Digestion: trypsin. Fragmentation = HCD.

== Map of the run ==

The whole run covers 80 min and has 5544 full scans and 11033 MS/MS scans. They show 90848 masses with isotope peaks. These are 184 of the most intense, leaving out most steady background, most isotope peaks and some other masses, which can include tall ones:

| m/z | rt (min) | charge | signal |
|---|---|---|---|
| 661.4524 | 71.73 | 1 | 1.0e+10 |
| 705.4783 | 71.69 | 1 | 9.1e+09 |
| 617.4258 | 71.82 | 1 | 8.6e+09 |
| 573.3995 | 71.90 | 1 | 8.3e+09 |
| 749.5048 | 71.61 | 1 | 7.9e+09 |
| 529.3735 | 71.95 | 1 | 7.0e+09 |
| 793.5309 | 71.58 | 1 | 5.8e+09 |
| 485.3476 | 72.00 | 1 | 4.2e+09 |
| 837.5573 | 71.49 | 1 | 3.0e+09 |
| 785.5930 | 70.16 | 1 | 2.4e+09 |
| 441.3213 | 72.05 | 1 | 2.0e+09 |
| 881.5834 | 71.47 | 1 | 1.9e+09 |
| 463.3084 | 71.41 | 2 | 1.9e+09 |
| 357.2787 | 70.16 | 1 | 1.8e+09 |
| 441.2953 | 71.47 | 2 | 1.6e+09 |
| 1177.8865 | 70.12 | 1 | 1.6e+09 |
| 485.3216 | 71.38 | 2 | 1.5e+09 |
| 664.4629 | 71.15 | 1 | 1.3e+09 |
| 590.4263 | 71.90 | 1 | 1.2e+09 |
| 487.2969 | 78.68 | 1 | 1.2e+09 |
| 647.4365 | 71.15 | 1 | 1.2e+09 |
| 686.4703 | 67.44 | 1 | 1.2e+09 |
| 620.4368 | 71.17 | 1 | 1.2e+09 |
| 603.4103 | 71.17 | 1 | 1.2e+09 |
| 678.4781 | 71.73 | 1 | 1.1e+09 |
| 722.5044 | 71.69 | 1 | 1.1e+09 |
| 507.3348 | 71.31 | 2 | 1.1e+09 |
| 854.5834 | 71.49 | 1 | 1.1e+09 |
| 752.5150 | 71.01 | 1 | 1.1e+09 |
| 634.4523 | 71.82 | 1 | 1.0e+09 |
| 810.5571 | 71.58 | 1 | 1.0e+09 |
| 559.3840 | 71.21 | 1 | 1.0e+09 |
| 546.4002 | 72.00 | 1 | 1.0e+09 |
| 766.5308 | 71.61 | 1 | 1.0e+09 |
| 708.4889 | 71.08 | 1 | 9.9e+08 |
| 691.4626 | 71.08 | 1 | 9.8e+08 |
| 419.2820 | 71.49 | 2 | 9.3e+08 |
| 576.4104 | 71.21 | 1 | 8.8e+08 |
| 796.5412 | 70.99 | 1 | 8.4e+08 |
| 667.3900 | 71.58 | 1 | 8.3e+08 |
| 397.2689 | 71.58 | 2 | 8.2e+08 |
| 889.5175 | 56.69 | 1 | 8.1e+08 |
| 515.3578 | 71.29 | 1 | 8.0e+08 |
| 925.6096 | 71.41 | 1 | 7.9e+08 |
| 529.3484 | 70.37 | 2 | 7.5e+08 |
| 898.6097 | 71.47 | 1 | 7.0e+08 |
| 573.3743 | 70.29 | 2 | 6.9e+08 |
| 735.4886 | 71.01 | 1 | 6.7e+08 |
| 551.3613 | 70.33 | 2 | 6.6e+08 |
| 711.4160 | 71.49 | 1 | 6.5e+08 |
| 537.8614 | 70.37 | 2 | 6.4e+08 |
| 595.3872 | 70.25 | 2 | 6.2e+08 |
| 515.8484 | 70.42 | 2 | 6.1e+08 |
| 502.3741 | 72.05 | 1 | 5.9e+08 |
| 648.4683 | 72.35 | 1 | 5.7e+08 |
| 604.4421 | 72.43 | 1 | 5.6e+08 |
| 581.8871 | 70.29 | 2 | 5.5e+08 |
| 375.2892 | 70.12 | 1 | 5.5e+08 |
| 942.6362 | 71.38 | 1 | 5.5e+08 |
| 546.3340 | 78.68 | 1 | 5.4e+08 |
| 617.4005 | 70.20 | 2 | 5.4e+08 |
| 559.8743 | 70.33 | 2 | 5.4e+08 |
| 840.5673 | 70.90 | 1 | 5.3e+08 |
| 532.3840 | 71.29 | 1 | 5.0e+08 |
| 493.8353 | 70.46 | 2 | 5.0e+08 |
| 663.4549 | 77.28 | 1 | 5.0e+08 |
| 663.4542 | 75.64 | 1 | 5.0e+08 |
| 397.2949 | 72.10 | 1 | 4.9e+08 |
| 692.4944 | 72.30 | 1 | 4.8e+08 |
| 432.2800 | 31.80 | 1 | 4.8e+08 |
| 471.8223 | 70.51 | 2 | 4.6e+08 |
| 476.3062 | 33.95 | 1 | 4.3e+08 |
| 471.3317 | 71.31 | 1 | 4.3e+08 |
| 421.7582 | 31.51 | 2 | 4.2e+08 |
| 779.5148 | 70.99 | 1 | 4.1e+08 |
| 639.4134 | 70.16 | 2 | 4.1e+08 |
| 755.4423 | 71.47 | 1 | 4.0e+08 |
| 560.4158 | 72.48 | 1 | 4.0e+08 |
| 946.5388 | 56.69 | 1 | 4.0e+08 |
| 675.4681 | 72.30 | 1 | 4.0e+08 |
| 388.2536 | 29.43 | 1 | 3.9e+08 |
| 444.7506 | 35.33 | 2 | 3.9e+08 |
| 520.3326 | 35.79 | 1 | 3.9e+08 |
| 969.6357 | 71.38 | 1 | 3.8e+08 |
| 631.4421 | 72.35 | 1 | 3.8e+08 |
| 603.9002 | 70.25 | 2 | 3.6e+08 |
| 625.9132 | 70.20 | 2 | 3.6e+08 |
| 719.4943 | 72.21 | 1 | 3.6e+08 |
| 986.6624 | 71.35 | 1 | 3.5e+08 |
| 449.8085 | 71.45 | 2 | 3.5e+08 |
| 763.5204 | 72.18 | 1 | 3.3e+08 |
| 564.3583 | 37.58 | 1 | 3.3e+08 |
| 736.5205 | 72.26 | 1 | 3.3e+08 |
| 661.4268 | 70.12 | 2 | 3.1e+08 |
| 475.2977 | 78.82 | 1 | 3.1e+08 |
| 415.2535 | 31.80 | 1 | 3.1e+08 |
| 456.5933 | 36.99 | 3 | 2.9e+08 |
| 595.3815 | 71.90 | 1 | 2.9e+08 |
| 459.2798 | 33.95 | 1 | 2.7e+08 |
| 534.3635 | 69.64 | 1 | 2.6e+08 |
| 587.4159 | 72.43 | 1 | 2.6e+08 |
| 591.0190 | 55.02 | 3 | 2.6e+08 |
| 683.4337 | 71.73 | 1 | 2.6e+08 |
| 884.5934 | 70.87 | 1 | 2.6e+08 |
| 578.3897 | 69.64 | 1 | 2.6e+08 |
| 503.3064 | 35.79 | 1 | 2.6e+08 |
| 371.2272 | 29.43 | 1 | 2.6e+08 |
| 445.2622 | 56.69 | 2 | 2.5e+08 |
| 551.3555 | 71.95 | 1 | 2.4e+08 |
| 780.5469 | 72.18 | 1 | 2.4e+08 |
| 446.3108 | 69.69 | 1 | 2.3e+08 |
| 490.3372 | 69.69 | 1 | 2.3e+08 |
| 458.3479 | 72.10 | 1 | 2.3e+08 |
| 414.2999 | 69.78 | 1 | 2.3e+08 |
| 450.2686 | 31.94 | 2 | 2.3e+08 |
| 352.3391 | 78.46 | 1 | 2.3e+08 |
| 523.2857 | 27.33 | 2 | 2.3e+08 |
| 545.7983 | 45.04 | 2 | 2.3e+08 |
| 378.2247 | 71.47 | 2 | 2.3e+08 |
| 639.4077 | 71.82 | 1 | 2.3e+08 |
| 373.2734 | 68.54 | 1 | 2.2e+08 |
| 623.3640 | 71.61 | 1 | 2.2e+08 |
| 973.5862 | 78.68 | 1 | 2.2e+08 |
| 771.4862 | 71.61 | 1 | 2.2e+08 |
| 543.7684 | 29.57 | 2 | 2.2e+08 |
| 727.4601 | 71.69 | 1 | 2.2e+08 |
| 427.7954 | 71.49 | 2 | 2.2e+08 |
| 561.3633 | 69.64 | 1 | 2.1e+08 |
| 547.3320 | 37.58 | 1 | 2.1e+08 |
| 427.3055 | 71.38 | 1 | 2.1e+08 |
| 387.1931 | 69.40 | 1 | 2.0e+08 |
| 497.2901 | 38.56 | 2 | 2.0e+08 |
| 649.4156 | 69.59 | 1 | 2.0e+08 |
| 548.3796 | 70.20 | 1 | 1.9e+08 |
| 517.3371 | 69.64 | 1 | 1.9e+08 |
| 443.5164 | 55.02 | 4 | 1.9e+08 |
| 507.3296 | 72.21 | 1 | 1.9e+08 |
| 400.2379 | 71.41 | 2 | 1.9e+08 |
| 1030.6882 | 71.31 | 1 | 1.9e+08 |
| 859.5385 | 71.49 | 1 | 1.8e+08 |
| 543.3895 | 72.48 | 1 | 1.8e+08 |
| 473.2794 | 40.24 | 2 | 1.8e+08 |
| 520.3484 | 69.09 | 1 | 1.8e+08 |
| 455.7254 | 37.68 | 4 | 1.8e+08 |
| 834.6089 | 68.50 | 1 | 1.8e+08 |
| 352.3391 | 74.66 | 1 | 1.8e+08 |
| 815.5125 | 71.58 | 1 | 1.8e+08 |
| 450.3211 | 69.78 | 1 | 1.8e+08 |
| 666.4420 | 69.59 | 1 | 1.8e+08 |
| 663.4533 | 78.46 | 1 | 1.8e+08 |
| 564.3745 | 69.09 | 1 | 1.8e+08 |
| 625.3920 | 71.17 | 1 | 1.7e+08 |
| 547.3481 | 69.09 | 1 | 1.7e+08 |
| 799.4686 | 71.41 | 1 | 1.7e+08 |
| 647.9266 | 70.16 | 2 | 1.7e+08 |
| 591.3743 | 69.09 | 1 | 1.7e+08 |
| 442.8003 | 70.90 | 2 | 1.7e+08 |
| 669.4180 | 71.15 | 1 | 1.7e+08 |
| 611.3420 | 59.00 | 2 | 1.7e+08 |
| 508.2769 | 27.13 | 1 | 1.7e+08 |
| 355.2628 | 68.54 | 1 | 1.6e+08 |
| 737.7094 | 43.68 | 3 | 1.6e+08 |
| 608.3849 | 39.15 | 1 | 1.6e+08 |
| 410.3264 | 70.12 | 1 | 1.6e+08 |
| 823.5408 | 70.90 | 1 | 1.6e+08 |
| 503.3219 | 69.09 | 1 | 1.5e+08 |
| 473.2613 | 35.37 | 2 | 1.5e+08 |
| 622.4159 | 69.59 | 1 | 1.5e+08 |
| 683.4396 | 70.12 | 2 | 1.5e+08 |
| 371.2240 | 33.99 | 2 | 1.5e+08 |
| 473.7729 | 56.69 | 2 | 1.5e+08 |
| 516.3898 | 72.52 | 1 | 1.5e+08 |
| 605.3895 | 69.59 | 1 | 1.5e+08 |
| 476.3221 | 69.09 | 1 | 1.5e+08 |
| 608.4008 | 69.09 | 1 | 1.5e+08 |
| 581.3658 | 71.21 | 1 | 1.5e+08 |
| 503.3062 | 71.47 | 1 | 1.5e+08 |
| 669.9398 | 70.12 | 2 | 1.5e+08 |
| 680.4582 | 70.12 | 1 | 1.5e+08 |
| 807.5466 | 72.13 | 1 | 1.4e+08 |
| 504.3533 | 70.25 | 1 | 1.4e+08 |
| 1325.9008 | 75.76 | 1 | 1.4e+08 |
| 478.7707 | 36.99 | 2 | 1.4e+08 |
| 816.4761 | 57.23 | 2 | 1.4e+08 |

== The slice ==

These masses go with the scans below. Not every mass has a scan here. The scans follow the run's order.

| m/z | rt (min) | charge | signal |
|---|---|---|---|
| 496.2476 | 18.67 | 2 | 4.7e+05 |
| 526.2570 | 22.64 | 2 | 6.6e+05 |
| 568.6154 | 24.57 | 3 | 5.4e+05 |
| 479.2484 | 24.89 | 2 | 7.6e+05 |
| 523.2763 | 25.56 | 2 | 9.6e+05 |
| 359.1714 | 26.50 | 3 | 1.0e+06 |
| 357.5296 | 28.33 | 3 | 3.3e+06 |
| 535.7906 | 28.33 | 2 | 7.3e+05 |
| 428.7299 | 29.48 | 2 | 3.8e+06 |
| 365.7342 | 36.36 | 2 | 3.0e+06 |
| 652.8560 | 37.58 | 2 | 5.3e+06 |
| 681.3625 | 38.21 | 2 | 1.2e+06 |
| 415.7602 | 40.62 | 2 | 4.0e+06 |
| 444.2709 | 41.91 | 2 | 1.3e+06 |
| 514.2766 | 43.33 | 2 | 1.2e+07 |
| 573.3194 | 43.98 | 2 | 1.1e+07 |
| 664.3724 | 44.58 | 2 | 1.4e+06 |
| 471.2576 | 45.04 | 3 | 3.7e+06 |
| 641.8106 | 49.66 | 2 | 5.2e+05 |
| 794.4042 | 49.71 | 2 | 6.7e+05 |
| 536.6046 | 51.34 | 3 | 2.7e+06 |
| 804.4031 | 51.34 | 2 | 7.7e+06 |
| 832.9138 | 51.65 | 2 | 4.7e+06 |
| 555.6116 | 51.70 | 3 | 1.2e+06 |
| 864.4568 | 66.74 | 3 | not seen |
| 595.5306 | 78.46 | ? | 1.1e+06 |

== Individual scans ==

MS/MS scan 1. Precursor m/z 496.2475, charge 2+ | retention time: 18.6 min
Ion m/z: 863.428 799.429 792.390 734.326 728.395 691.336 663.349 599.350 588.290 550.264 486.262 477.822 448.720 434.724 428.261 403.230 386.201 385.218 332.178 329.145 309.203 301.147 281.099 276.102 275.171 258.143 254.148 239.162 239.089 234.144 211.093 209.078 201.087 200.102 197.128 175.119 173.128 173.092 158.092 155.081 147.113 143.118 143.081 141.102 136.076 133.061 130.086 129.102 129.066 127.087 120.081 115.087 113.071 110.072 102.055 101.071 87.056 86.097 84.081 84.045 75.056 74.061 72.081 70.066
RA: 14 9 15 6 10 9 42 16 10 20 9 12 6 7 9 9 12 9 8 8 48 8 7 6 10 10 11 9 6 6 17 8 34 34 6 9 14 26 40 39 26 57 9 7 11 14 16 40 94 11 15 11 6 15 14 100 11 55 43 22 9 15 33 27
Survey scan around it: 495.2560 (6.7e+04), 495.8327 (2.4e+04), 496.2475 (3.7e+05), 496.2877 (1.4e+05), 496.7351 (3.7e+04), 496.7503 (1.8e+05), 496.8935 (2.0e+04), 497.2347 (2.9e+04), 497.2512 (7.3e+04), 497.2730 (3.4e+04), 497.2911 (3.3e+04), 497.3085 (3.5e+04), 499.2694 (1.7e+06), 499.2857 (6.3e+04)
Best hit: GAAELM(+15.99)QQK (confidence 0.99)
Fragment assignments:
147.113 → y1
275.171 → y2
403.230 → y3
550.264 → y4
663.349 → y5
332.178 → y5++
792.390 → y6
863.428 → y7
129.066 → b2
200.102 → b3
329.145 → b4
129.102 → y1-H2O
130.086 → y1-NH3
258.143 → y2-NH3
385.218 → y3-H2O
386.201 → y3-NH3
599.350 → y5-CH4SO
728.395 → y6-CH4SO
799.429 → y7-CH4SO
101.071 → a2
84.045 → imm. E-H2O
84.081 → imm. K-NH3
86.097 → imm. L/I
102.055 → imm. E

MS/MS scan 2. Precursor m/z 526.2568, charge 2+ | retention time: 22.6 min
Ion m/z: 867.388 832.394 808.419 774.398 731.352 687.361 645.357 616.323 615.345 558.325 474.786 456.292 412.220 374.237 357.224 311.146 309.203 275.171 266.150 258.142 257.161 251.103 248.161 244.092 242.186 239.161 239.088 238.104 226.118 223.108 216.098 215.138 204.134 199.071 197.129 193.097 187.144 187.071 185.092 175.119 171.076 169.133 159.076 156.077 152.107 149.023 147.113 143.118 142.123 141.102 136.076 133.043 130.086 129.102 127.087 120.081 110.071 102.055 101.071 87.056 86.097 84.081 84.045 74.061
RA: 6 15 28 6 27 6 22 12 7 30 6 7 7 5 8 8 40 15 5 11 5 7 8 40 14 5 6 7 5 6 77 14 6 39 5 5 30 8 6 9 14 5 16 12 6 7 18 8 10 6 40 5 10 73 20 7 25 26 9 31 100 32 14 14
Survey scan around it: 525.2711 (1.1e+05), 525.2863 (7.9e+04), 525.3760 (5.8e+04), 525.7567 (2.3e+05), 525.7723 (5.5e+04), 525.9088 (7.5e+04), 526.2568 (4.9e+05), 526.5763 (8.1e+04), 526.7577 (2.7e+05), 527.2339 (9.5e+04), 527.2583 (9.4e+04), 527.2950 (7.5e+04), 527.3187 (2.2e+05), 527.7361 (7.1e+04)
Best hit: (+57.02)-GEYSPSVQK (confidence 0.65) / GE(+57.02)YSPSVQK (confidence 0.05) / anything else (confidence 0.30)
Too few site-determining ions to place the modification firmly.
Fragment assignments for the leading candidate:
147.113 → y1
275.171 → y2
374.237 → y3
558.325 → y5
645.357 → y6
808.419 → y7
244.092 → b2
129.102 → y1-H2O
130.086 → y1-NH3
257.161 → y2-H2O
258.142 → y2-NH3
87.056 → a1
216.098 → a2
412.220 → internal-PSVQ
84.045 → imm. E-H2O
84.081 → imm. K-NH3
101.071 → imm. Q
102.055 → imm. E
136.076 → imm. Y

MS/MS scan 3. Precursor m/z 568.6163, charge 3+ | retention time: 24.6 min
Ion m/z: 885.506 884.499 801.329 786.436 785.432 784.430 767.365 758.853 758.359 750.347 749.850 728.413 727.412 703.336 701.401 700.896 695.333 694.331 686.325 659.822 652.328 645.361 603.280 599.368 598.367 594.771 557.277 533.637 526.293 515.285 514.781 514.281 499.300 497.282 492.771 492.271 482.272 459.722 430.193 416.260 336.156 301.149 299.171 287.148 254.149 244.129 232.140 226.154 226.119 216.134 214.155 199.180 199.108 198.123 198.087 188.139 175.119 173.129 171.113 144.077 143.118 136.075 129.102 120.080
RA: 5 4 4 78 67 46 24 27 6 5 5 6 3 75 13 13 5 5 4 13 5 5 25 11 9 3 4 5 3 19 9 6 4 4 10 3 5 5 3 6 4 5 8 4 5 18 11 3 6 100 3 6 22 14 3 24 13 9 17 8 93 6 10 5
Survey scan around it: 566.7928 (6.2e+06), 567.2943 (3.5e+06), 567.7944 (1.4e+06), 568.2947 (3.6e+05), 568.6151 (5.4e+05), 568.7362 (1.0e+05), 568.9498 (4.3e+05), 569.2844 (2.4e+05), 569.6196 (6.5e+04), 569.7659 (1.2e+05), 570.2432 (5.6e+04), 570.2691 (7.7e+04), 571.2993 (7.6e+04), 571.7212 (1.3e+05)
Best hit: (+57.02)-LQSIGTENTEENRR (confidence 0.90)
Fragment assignments:
175.119 → y1
459.722 → y7++
603.280 → y10++
659.822 → y11++
767.365 → y13++
171.113 → b1
299.171 → b2
557.277 → y4-NH3
686.325 → y5-NH3
694.331 → y12-H2O++
758.359 → y13-H2O++
758.853 → y13-NH3++
143.118 → a1

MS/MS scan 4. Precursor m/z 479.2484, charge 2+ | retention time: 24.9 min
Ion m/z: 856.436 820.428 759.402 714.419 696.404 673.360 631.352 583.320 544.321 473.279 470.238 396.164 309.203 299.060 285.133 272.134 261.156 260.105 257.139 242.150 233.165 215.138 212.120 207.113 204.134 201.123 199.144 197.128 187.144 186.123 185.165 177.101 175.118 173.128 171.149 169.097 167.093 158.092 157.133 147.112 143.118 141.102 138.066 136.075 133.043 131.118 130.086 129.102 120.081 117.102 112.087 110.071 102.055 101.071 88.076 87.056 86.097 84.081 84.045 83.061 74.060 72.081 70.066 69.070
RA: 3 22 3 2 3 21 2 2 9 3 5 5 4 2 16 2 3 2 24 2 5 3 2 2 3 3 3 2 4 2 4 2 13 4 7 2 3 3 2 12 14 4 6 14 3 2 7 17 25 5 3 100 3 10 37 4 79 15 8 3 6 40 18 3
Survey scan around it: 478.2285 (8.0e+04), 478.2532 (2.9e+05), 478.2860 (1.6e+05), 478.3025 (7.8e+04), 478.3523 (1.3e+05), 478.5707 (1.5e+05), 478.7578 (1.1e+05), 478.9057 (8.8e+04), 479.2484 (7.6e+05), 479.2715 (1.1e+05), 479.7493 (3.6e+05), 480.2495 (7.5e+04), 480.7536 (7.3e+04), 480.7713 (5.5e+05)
Best hit: HFEALANR (confidence 0.99)
Fragment assignments:
175.118 → y1
473.279 → y4
544.321 → y5
673.360 → y6
820.428 → y7
285.133 → b2
158.092 → y1-NH3
272.134 → y2-NH3
396.164 → b3-H2O
257.139 → a2
470.238 → prec-H2O++
84.045 → imm. E-H2O
86.097 → imm. L/I
87.056 → imm. N
102.055 → imm. E
110.071 → imm. H
112.087 → imm. R-NH3
120.081 → imm. F

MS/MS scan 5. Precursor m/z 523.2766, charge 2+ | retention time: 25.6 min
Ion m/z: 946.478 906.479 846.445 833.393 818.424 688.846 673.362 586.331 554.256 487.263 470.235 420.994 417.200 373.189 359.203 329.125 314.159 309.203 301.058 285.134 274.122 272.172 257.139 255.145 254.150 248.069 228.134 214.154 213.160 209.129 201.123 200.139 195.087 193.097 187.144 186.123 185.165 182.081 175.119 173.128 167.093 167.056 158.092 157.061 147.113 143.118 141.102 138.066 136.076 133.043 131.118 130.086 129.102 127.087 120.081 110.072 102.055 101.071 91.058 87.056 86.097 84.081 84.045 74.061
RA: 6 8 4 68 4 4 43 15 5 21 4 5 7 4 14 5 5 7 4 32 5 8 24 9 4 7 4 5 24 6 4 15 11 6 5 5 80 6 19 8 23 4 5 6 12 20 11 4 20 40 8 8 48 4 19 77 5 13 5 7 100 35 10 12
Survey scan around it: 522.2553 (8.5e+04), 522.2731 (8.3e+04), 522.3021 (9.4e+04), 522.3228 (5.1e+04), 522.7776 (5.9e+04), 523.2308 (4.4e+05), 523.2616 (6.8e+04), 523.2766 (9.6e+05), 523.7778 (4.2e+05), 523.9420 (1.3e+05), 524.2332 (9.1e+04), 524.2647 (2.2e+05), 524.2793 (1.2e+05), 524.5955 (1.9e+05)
Best hit: VLC(+57.02)SVQSPR (confidence 0.99)
Fragment assignments:
175.119 → y1
272.172 → y2
359.203 → y3
487.263 → y4
586.331 → y5
673.362 → y6
833.393 → y7
417.200 → y7++
946.478 → y8
213.160 → b2
373.189 → b3
158.092 → y1-NH3
255.145 → y2-NH3
470.235 → y4-NH3
185.165 → a2
200.139 → internal-VQ-CO
228.134 → internal-VQ
248.069 → internal-C(+57.02)S
274.122 → internal-LC(+57.02)
84.045 → imm. Q-NH3
86.097 → imm. L/I
101.071 → imm. Q
133.043 → imm. C(cam)

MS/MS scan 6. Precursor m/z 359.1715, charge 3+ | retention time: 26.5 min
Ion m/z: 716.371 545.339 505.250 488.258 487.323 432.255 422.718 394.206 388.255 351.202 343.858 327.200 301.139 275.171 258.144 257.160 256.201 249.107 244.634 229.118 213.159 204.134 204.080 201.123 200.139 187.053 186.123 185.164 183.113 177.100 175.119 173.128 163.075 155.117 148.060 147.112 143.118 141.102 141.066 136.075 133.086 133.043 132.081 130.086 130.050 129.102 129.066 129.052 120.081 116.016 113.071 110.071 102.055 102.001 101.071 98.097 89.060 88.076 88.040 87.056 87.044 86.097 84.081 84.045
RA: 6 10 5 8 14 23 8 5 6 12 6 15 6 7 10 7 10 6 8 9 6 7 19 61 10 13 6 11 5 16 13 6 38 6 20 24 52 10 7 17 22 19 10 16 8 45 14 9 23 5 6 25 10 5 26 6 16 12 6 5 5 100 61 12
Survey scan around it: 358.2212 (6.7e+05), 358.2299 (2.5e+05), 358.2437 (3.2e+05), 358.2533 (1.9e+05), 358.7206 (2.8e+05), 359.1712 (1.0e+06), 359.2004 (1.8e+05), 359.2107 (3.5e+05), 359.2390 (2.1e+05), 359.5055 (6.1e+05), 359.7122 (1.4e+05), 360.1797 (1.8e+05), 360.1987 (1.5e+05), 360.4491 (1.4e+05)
Best hit: C(+57.02)AGADIHGFK (confidence 0.90)
Fragment assignments:
147.112 → y1
351.202 → y3
488.258 → y4
244.634 → y4++
716.371 → y6
394.206 → y7++
422.718 → y8++
129.102 → y1-H2O
130.086 → y1-NH3
133.043 → a1
204.080 → a2
84.081 → imm. K-NH3
86.097 → imm. L/I
88.040 → imm. D
110.071 → imm. H
120.081 → imm. F

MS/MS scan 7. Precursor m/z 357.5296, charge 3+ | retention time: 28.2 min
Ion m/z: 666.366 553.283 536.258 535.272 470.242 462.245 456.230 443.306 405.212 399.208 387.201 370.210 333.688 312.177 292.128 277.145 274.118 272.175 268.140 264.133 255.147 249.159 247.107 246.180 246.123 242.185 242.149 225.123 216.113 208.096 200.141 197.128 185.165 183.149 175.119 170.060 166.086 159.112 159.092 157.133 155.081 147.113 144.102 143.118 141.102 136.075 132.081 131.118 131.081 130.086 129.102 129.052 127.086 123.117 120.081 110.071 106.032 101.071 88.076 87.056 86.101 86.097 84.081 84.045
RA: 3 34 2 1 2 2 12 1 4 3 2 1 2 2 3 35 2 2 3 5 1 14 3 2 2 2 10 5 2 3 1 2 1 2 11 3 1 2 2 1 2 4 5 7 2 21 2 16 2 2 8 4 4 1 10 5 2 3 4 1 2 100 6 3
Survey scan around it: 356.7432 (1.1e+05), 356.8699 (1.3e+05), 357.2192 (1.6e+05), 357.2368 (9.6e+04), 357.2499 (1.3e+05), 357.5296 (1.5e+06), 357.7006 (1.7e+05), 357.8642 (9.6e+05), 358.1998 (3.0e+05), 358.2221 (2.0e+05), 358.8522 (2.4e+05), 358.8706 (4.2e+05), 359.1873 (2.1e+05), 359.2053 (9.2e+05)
Best hit: LQYLPGSHR (confidence 0.99)
Fragment assignments:
175.119 → y1
312.177 → y2
399.208 → y3
456.230 → y4
553.283 → y5
277.145 → y5++
666.366 → y6
333.688 → y6++
242.149 → b2
405.212 → b3
535.272 → y5-H2O
536.258 → y5-NH3
268.140 → y5-H2O++
470.242 → y8-H2O++
225.123 → b2-NH3
387.201 → b3-H2O
127.086 → internal-PG-CO
155.081 → internal-PG
264.133 → internal-QY-CO
292.128 → internal-QY
84.045 → imm. Q-NH3
86.097 → imm. L/I
101.071 → imm. Q
110.071 → imm. H
136.075 → imm. Y

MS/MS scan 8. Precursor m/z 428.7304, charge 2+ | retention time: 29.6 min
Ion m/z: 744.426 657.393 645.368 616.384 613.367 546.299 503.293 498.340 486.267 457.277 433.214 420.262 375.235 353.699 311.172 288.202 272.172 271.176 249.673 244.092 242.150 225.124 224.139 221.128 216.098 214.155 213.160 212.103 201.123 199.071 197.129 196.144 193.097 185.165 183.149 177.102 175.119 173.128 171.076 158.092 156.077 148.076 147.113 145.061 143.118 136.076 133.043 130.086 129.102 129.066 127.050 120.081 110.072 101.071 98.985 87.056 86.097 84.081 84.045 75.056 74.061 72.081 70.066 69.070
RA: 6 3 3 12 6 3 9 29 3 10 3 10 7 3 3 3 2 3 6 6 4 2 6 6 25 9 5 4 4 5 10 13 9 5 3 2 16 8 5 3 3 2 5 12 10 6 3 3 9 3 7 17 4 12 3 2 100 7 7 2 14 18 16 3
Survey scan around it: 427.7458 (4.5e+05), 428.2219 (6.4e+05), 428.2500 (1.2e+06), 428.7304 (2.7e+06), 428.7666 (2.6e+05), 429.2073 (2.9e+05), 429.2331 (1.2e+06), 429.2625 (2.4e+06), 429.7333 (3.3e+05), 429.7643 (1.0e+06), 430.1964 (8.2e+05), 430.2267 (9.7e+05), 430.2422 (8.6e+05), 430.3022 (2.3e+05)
Best hit: (+57.02)-DADPILR (confidence 0.40) / anything else (confidence 0.60)
Fragment assignments:
175.119 → y1
288.202 → y2
498.340 → y4
249.673 → y4++
613.367 → y5
244.092 → b2
158.092 → y1-NH3
271.176 → y2-NH3
145.061 → a1
216.098 → a2
70.066 → imm. P
86.097 → imm. L/I

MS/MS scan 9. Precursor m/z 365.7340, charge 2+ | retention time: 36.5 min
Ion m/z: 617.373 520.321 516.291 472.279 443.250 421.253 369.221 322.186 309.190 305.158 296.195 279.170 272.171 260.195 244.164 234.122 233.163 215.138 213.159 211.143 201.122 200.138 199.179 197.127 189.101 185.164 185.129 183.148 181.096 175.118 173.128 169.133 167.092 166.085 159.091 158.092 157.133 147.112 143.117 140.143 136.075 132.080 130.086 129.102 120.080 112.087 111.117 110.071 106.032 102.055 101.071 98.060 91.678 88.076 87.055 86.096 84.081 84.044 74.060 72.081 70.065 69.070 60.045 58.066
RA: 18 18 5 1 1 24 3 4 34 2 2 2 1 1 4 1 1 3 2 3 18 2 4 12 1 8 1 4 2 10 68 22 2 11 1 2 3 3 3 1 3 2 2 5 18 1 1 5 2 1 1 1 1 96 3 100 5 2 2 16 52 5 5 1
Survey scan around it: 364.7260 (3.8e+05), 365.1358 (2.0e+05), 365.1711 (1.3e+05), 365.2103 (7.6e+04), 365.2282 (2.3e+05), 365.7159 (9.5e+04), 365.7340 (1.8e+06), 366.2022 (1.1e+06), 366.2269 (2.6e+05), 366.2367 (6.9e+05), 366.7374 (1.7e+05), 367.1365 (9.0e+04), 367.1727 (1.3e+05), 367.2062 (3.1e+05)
Best hit: unknown

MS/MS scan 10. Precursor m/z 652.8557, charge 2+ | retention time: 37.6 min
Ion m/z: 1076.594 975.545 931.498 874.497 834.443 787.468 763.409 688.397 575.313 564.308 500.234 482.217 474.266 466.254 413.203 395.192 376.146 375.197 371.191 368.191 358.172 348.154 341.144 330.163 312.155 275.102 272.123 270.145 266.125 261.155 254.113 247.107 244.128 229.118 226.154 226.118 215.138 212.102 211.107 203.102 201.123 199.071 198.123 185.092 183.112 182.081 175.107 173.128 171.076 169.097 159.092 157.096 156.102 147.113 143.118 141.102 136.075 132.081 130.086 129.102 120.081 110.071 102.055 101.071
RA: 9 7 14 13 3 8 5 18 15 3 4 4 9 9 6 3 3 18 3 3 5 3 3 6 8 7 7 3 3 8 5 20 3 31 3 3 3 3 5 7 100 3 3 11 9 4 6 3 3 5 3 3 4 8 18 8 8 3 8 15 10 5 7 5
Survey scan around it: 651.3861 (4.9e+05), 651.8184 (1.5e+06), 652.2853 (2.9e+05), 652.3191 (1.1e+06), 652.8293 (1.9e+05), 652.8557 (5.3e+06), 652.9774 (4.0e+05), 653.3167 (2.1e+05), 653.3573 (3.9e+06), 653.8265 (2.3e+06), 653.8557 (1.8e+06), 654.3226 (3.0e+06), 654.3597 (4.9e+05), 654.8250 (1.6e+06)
Best hit: DITTSVLTVNNK (confidence 0.99)
Fragment assignments:
147.113 → y1
261.155 → y2
375.197 → y3
474.266 → y4
575.313 → y5
688.397 → y6
787.468 → y7
874.497 → y8
975.545 → y9
1076.594 → y10
229.118 → b2
330.163 → b3
129.102 → y1-H2O
130.086 → y1-NH3
244.128 → y2-NH3
358.172 → y3-NH3
211.107 → b2-H2O
312.155 → b3-H2O
413.203 → b4-H2O
500.234 → b5-H2O
201.123 → a2
175.107 → internal-TT-CO
185.092 → internal-TT-H2O
203.102 → internal-TT
215.138 → internal-IT

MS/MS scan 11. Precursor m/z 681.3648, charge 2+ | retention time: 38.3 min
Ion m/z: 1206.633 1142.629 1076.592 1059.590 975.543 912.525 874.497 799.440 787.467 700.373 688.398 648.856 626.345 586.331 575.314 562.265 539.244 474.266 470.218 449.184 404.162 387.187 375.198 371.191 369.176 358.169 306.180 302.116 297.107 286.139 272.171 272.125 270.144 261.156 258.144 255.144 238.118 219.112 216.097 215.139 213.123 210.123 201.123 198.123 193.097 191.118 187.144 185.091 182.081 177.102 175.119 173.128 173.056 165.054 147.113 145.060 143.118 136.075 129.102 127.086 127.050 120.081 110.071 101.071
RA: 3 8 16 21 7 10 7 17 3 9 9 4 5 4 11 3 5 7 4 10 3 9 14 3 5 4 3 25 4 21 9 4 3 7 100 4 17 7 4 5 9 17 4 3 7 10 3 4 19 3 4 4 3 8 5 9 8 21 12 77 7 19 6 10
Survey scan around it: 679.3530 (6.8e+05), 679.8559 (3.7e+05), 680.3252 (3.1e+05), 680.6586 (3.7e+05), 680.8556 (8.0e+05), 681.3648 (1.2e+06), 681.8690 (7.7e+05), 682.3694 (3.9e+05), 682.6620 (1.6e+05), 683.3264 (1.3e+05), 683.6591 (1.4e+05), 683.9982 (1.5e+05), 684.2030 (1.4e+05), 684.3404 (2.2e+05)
Against scan 10, this peptide measures about 57.02 Da heavier. Shared peaks include that scan's y3, y4, y5, y6, y7, y8, y9 and y10. Shifted by that mass: scan 10's b2 to 286.139, b3 to 387.187.
Best hit: (+57.02)-DITTSVLTVNNK (confidence 0.80) / D(+57.02)ITTSVLTVNNK (confidence 0.05)
Too few site-determining ions to place the modification firmly.
Fragment assignments for the leading candidate:
147.113 → y1
261.156 → y2
375.198 → y3
474.266 → y4
575.314 → y5
688.398 → y6
787.467 → y7
874.497 → y8
975.543 → y9
1076.592 → y10
173.056 → b1
286.139 → b2
387.187 → b3
129.102 → y1-H2O
358.169 → y3-NH3
586.331 → y11-H2O++
369.176 → b3-H2O
145.060 → a1
258.144 → a2

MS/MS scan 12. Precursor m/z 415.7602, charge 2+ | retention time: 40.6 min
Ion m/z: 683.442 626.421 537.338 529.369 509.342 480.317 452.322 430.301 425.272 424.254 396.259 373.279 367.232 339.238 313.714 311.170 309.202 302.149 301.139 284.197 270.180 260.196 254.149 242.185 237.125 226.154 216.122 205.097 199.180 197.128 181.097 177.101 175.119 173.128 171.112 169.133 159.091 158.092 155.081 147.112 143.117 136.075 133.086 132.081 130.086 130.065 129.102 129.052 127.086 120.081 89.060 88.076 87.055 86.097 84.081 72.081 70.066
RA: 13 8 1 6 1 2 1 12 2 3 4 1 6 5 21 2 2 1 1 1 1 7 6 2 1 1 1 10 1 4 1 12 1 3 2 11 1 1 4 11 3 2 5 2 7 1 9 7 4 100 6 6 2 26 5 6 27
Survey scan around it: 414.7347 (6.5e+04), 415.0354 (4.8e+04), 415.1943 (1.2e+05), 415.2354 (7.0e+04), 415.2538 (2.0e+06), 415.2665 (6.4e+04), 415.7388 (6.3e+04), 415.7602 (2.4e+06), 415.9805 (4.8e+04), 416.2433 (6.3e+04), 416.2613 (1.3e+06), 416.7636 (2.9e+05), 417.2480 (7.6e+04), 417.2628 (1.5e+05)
Best hit: FGPVGILK (confidence 0.99)
Fragment assignments:
147.112 → y1
260.196 → y2
373.279 → y3
430.301 → y4
529.369 → y5
626.421 → y6
313.714 → y6++
683.442 → y7
205.097 → b2
302.149 → b3
129.102 → y1-H2O
130.086 → y1-NH3
242.185 → y2-H2O
177.101 → a2
127.086 → internal-GP-CO
143.117 → internal-GI-CO
155.081 → internal-GP
169.133 → internal-PV-CO
171.112 → internal-GI
197.128 → internal-PV
254.149 → internal-GPV
270.180 → internal-VGI
284.197 → internal-GIL
311.170 → internal-GPVG
367.232 → internal-PVGI
480.317 → internal-PVGIL
70.066 → imm. P
72.081 → imm. V
84.081 → imm. K-NH3
86.097 → imm. L/I
120.081 → imm. F

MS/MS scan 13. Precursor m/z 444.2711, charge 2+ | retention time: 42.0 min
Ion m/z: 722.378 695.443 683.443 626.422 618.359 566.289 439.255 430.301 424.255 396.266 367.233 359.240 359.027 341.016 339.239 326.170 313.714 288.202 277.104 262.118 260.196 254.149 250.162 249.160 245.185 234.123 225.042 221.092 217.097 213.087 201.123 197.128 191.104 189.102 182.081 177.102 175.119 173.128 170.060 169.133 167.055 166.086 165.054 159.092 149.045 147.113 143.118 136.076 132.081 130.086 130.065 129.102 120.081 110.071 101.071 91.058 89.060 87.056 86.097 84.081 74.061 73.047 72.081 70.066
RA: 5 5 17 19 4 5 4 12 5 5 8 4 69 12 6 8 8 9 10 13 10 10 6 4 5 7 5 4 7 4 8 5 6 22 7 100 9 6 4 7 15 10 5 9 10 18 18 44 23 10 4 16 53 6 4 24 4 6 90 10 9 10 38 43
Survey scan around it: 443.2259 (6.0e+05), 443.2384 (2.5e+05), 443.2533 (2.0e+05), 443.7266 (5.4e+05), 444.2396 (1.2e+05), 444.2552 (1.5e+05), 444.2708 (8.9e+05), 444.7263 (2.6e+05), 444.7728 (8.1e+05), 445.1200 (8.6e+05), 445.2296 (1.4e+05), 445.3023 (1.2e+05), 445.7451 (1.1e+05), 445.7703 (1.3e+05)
Compared with scan 12, the neutral mass is about 57.02 Da heavier. Recurring here: that scan's y1, y2, y4, y6, y6++ and y7. Shifted by that mass: that scan's b2 to 262.118.
Best hit: (+57.02)-FGPVGILK (confidence 0.60) / anything else (confidence 0.40)
Fragment assignments:
147.113 → y1
260.196 → y2
430.301 → y4
626.422 → y6
313.714 → y6++
683.443 → y7
262.118 → b2
129.102 → y1-H2O
130.086 → y1-NH3
177.102 → a1
234.123 → a2
169.133 → internal-PV-CO
197.128 → internal-PV
254.149 → internal-GPV
367.233 → internal-PVGI
70.066 → imm. P
72.081 → imm. V
84.081 → imm. K-NH3
86.097 → imm. L/I
120.081 → imm. F

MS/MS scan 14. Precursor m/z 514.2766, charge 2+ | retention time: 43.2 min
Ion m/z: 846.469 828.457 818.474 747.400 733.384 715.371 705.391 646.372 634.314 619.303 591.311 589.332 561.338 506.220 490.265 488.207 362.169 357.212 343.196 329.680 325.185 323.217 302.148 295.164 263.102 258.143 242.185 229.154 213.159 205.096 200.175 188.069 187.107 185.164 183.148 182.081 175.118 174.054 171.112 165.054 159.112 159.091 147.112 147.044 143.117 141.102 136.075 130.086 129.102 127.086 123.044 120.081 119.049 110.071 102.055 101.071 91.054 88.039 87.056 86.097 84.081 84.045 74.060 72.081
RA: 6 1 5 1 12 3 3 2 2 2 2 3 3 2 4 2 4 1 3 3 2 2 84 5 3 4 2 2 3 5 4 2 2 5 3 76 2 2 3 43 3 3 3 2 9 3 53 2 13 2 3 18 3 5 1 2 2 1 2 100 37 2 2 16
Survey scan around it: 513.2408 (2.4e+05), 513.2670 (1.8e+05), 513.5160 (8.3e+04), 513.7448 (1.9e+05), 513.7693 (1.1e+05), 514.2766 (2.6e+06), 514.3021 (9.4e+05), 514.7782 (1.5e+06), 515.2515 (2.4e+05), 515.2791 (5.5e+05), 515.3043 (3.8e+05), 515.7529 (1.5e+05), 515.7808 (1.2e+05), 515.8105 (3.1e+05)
Best hit: KVDFVSGLY (confidence 0.98)
Fragment assignments:
182.081 → y1
295.164 → y2
343.196 → b3
490.265 → b4
589.332 → b5
733.384 → b7
846.469 → b8
325.185 → b3-H2O
329.680 → b6-H2O++
715.371 → b7-H2O
828.457 → b8-H2O
200.175 → a2
561.338 → a5
705.391 → a7
818.474 → a8
143.117 → internal-GL-CO
159.112 → internal-VS-CO
171.112 → internal-GL
187.107 → internal-VS
258.143 → internal-SGL
263.102 → internal-DF
357.212 → internal-VSGL
362.169 → internal-VDF
72.081 → imm. V
84.081 → imm. K-NH3
86.097 → imm. L/I
88.039 → imm. D
120.081 → imm. F
136.075 → imm. Y

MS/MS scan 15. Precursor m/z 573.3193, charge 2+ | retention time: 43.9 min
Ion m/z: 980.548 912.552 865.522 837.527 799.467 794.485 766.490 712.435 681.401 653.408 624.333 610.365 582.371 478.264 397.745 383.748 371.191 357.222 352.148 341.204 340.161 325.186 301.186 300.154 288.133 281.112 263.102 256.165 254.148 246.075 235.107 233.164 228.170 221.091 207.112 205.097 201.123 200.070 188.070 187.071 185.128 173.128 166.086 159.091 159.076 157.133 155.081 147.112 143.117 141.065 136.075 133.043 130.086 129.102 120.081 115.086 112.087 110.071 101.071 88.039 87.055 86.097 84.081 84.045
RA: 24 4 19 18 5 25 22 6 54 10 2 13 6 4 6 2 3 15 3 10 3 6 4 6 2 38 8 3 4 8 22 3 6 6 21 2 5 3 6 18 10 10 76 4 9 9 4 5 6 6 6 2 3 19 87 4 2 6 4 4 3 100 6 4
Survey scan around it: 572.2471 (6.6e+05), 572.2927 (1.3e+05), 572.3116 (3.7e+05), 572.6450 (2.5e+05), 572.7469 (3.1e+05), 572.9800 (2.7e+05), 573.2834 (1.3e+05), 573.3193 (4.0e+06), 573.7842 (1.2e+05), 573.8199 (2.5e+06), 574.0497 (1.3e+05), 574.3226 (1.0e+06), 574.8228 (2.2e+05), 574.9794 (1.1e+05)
Best hit: SLRPGVAIADF (confidence 0.99)
Fragment assignments:
166.086 → y1
281.112 → y2
352.148 → y3
201.123 → b2
357.222 → b3
610.365 → b6
681.401 → b7
341.204 → b7++
794.485 → b8
397.745 → b8++
865.522 → b9
980.548 → b10
263.102 → y2-H2O
173.128 → a2
582.371 → a6
653.408 → a7
766.490 → a8
837.527 → a9
155.081 → internal-PG
157.133 → internal-AI-CO
159.076 → internal-AD-CO
185.128 → internal-AI
187.071 → internal-AD
254.148 → internal-PGV
256.165 → internal-AIA
300.154 → internal-IAD
325.186 → internal-PGVA
371.191 → internal-AIAD
86.097 → imm. L/I
88.039 → imm. D
112.087 → imm. R-NH3
120.081 → imm. F

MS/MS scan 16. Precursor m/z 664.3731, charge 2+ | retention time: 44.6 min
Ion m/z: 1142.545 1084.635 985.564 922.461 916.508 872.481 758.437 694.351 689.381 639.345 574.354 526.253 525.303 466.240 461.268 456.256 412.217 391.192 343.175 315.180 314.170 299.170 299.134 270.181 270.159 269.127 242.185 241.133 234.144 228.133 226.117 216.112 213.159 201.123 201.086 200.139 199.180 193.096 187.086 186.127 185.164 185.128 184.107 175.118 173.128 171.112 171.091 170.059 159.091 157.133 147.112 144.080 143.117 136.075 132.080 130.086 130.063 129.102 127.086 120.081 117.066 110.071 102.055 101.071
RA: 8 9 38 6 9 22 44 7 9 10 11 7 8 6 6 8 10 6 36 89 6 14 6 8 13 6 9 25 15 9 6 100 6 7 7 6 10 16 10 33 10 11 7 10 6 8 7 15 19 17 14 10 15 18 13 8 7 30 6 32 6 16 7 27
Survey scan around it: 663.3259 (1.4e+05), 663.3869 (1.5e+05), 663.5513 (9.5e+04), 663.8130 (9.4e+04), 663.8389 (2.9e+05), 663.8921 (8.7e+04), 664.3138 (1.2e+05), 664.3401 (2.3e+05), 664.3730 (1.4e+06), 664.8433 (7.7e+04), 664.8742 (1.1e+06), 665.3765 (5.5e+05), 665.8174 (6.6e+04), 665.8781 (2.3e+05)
Best hit: (+57.02)-WVINPSGGLISK (confidence 0.75) / anything else (confidence 0.25)
Fragment assignments:
147.112 → y1
234.144 → y2
574.354 → y6
758.437 → y8
872.481 → y9
985.564 → y10
1084.635 → y11
343.175 → b2
456.256 → b3
129.102 → y1-H2O
130.086 → y1-NH3
216.112 → a1
315.180 → a2
143.117 → internal-GL-CO
171.112 → internal-GL
173.128 → internal-IS-CO
185.164 → internal-VI-CO
200.139 → internal-IN-CO
201.123 → internal-IS
213.159 → internal-VI
228.133 → internal-IN
299.134 → internal-NPS
412.217 → internal-INPS
525.303 → internal-PSGGLI
159.091 → imm. W

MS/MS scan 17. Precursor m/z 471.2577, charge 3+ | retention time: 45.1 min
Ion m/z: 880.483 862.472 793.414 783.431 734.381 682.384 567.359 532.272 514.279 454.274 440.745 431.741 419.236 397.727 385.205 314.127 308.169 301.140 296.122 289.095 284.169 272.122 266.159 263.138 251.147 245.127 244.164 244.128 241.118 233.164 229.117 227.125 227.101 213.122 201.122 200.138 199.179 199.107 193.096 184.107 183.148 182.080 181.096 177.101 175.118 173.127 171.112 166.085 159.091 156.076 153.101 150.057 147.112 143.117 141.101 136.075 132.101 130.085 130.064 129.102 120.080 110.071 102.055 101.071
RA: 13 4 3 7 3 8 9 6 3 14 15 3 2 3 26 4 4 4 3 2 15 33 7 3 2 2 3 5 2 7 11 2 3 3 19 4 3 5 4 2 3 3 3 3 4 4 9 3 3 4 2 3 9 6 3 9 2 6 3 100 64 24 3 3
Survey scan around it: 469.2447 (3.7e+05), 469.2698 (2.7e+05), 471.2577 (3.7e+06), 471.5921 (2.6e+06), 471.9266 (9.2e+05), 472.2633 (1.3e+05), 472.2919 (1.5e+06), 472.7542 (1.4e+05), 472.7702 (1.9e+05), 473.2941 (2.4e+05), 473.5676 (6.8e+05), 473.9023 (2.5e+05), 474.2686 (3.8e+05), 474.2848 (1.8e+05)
Best hit: (+57.02)-VDLFPTDIGLHK (confidence 0.70) / anything else (confidence 0.30)
Fragment assignments:
147.112 → y1
284.169 → y2
454.274 → y4
567.359 → y5
682.384 → y6
783.431 → y7
880.483 → y8
440.745 → y8++
514.279 → y9++
272.122 → b2
385.205 → b3
532.272 → b4
130.085 → y1-NH3
266.159 → y2-H2O
862.472 → y8-H2O
431.741 → y8-H2O++
129.102 → a1
244.128 → a2
143.117 → internal-IG-CO
171.112 → internal-IG
181.096 → internal-PT-H2O
199.107 → internal-PT
201.122 → internal-DL-CO
229.117 → internal-DL
245.127 → internal-FP
251.147 → internal-LH
308.169 → internal-GLH
110.071 → imm. H
120.080 → imm. F

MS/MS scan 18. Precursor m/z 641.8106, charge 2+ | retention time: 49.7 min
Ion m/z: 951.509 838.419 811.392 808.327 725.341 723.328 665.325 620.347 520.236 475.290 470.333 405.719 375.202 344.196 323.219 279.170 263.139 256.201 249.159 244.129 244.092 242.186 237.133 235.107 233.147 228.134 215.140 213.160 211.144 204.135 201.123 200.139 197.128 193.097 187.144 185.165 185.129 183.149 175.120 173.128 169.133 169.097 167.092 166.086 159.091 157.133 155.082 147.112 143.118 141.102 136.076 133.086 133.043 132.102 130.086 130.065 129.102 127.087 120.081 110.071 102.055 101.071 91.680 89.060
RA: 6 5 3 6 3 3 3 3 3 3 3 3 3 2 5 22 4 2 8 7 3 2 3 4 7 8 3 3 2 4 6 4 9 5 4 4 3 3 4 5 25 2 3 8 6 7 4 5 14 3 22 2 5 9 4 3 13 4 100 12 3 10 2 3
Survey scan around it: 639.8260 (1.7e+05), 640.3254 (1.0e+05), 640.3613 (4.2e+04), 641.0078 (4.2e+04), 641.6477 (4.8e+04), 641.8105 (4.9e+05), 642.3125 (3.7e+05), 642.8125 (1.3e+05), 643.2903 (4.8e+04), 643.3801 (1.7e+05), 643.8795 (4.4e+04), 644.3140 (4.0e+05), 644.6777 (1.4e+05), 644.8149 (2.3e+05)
Best hit: YLQDAGC(+57.02)PVFL (confidence 0.50) / anything else (confidence 0.50)
Fragment assignments:
132.102 → y1
279.170 → y2
475.290 → y4
520.236 → b4
808.327 → b7
249.159 → a2
244.092 → internal-DAG
344.196 → internal-PVF
101.071 → imm. Q
120.081 → imm. F
133.043 → imm. C(cam)
136.076 → imm. Y

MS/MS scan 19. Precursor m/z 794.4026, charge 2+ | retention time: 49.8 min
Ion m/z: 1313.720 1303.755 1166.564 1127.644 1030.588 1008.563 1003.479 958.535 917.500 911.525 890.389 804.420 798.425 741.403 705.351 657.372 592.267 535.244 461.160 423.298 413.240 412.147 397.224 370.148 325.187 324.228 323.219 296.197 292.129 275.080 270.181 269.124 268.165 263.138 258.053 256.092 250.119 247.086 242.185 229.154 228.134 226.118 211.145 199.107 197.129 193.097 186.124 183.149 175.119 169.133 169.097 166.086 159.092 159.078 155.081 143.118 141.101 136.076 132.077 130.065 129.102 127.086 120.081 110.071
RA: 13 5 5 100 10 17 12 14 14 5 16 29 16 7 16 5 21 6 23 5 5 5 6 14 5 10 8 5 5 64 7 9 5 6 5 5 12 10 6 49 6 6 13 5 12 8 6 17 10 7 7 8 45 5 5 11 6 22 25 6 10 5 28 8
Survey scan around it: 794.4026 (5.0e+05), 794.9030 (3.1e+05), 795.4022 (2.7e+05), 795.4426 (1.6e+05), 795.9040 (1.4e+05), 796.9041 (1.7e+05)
Best hit: NC(+57.02)WPLIVIGGSSER (confidence 0.99)
Fragment assignments:
175.119 → y1
535.244 → y5
592.267 → y6
705.351 → y7
804.420 → y8
917.500 → y9
1030.588 → y10
1127.644 → y11
1313.720 → y12
275.080 → b2
461.160 → b3
258.053 → b2-NH3
247.086 → a2
183.149 → internal-PL-CO
211.145 → internal-PL
228.134 → internal-IGG
270.181 → internal-VIG
324.228 → internal-PLI
397.224 → internal-WPL
423.298 → internal-PLIV
159.092 → imm. W

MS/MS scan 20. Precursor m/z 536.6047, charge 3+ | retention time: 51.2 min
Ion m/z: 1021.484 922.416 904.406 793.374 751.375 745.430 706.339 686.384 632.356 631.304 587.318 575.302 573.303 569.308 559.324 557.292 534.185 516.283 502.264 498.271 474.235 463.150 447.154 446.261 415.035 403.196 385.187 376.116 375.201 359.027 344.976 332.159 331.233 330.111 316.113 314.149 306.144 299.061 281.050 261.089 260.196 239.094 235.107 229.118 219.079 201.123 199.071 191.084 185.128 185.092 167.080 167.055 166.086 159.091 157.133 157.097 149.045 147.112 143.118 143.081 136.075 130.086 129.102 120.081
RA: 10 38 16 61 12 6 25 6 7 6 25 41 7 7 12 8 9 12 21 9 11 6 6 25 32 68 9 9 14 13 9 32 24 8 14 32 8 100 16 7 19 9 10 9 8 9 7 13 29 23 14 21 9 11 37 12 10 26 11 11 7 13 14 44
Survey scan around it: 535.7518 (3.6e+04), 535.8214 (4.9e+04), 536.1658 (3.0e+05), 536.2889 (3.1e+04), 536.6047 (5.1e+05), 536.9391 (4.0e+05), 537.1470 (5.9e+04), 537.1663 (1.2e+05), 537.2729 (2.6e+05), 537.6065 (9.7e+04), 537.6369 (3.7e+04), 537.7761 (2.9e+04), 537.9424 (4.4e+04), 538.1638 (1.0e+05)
Best hit: IAPSFAVESMEDALK (confidence 0.99)
Fragment assignments:
147.112 → y1
260.196 → y2
331.233 → y3
446.261 → y4
575.302 → y5
706.339 → y6
793.374 → y7
922.416 → y8
1021.484 → y9
185.128 → b2
516.283 → b5
587.318 → b6
686.384 → b7
129.102 → y1-H2O
130.086 → y1-NH3
557.292 → y5-H2O
904.406 → y8-H2O
498.271 → b5-H2O
569.308 → b6-H2O
157.133 → a2
559.324 → a6
157.097 → internal-PS-CO
167.080 → internal-PS-H2O
185.092 → internal-PS
191.084 → internal-SM-CO
201.123 → internal-VE-CO
219.079 → internal-SM
229.118 → internal-VE
235.107 → internal-SF
261.089 → internal-ME
306.144 → internal-SFA
314.149 → internal-PSF-H2O
316.113 → internal-EDA
332.159 → internal-PSF
376.116 → internal-MED
403.196 → internal-APSF
447.154 → internal-MEDA
463.150 → internal-SMED
502.264 → internal-PSFAV
631.304 → internal-PSFAVE
120.081 → imm. F

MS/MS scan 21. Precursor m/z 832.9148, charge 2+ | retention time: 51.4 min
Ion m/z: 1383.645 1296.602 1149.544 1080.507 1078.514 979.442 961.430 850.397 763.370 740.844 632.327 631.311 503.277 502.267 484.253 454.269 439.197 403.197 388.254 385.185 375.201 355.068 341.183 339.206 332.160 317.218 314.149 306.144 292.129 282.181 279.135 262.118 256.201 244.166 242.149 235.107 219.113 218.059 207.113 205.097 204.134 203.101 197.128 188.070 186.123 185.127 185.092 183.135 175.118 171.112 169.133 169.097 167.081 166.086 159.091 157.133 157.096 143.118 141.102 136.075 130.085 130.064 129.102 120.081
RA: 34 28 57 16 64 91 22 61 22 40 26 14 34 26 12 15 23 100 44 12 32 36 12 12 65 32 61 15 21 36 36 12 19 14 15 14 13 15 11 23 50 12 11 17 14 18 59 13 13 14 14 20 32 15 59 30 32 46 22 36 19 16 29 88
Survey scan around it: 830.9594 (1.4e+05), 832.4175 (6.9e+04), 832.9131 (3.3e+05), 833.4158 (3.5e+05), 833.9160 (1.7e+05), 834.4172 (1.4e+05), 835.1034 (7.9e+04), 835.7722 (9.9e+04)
Best hit: none found

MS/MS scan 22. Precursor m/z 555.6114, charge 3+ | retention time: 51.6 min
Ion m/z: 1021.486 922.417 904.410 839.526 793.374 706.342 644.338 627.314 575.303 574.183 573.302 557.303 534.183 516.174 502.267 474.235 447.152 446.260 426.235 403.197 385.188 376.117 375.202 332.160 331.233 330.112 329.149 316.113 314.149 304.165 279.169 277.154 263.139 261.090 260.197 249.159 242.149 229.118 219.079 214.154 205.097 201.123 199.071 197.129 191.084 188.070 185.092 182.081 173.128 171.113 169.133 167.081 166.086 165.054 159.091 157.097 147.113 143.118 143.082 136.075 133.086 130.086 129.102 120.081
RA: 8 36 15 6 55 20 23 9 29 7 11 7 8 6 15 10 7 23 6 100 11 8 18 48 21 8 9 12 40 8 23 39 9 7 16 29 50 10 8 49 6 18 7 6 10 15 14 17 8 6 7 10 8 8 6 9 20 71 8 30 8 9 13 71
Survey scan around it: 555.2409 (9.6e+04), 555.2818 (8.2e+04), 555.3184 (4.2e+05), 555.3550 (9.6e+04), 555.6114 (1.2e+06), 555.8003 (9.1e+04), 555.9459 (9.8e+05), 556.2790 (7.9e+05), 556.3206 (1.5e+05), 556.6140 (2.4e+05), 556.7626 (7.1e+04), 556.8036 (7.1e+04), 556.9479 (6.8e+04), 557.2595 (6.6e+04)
Compared with scan 20, the neutral mass is about 57.02 Da heavier. The peaks in common include scan 20's y2, y3, y4, y5, y6, y7, y8 and y9. Moved by the same mass: scan 20's b2 to 242.149, b5 to 573.302, b6 to 644.338.
Best hit: (+57.02)-IAPSFAVESMEDALK (confidence 0.85) / anything else (confidence 0.15)
Fragment assignments:
147.113 → y1
260.197 → y2
331.233 → y3
446.260 → y4
575.303 → y5
706.342 → y6
793.374 → y7
922.417 → y8
1021.486 → y9
171.113 → b1
242.149 → b2
426.235 → b4
573.302 → b5
644.338 → b6
129.102 → y1-H2O
130.086 → y1-NH3
904.410 → y8-H2O
143.118 → a1
214.154 → a2
157.097 → internal-PS-CO
167.081 → internal-PS-H2O
185.092 → internal-PS
191.084 → internal-SM-CO
201.123 → internal-VE-CO
219.079 → internal-SM
229.118 → internal-VE
261.090 → internal-ME
314.149 → internal-PSF-H2O
316.113 → internal-EDA
332.160 → internal-PSF
376.117 → internal-MED
403.197 → internal-APSF
447.152 → internal-MEDA
502.267 → internal-PSFAV
120.081 → imm. F

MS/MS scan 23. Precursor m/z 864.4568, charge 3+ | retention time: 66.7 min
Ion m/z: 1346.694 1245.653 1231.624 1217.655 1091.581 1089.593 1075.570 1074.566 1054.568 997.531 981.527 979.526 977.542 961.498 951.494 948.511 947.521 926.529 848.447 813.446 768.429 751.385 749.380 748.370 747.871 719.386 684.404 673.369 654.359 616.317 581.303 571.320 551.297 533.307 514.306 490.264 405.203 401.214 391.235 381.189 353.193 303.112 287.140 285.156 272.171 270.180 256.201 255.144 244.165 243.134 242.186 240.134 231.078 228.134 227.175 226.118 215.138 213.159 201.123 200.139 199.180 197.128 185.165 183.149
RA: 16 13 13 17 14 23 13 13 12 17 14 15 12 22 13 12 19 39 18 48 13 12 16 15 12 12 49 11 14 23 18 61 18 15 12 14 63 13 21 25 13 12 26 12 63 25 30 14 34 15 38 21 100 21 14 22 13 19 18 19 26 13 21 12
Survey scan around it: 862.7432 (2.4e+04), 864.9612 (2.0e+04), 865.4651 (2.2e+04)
Best hit: GLPPWPQLN(+0.98)QLEQYLEIGLEPR (confidence 0.75) / GLPPWPQLNQ(+0.98)LEQYLEIGLEPR (confidence 0.10) / GLPPWPQ(+0.98)LNQLEQYLEIGLEPR (confidence 0.05) / GLPPWPQLNQLEQYLEIGLEPR at M+1 (confidence 0.05)
Fragment assignments for the leading candidate:
272.171 → y2
401.214 → y3
571.320 → y5
684.404 → y6
813.446 → y7
926.529 → y8
1089.593 → y9
1217.655 → y10
1346.694 → y11
551.297 → b5
1245.653 → b11
255.144 → y2-NH3
381.189 → internal-PPW
719.386 → internal-PPWPQL

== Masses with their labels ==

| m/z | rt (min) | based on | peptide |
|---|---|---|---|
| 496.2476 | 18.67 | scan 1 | GAAELM(+15.99)QQK |
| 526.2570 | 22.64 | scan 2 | (+57.02)-GEYSPSVQK (uncertain) |
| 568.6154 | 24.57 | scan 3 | (+57.02)-LQSIGTENTEENRR |
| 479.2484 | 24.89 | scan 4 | HFEALANR |
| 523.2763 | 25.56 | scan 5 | VLC(+57.02)SVQSPR |
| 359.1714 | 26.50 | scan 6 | C(+57.02)AGADIHGFK |
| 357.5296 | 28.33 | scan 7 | LQYLPGSHR |
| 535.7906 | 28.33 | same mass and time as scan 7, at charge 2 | LQYLPGSHR |
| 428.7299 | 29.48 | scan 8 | (+57.02)-DADPILR (only a guess) |
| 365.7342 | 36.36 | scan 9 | unassigned |
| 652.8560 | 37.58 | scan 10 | DITTSVLTVNNK |
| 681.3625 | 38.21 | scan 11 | (+57.02)-DITTSVLTVNNK (site uncertain) |
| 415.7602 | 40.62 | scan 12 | FGPVGILK |
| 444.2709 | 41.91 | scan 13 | (+57.02)-FGPVGILK (uncertain) |
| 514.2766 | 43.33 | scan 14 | KVDFVSGLY |
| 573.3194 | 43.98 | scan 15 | SLRPGVAIADF |
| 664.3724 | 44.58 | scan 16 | (+57.02)-WVINPSGGLISK (uncertain) |
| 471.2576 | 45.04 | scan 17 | (+57.02)-VDLFPTDIGLHK (uncertain) |
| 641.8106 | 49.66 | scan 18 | YLQDAGC(+57.02)PVFL (uncertain) |
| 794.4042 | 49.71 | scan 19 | NC(+57.02)WPLIVIGGSSER |
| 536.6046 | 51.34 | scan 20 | IAPSFAVESMEDALK |
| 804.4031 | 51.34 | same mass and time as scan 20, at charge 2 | IAPSFAVESMEDALK |
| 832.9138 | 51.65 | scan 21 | unassigned |
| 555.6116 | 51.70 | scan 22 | (+57.02)-IAPSFAVESMEDALK |
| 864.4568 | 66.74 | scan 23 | GLPPWPQLN(+0.98)QLEQYLEIGLEPR (modification uncertain) |
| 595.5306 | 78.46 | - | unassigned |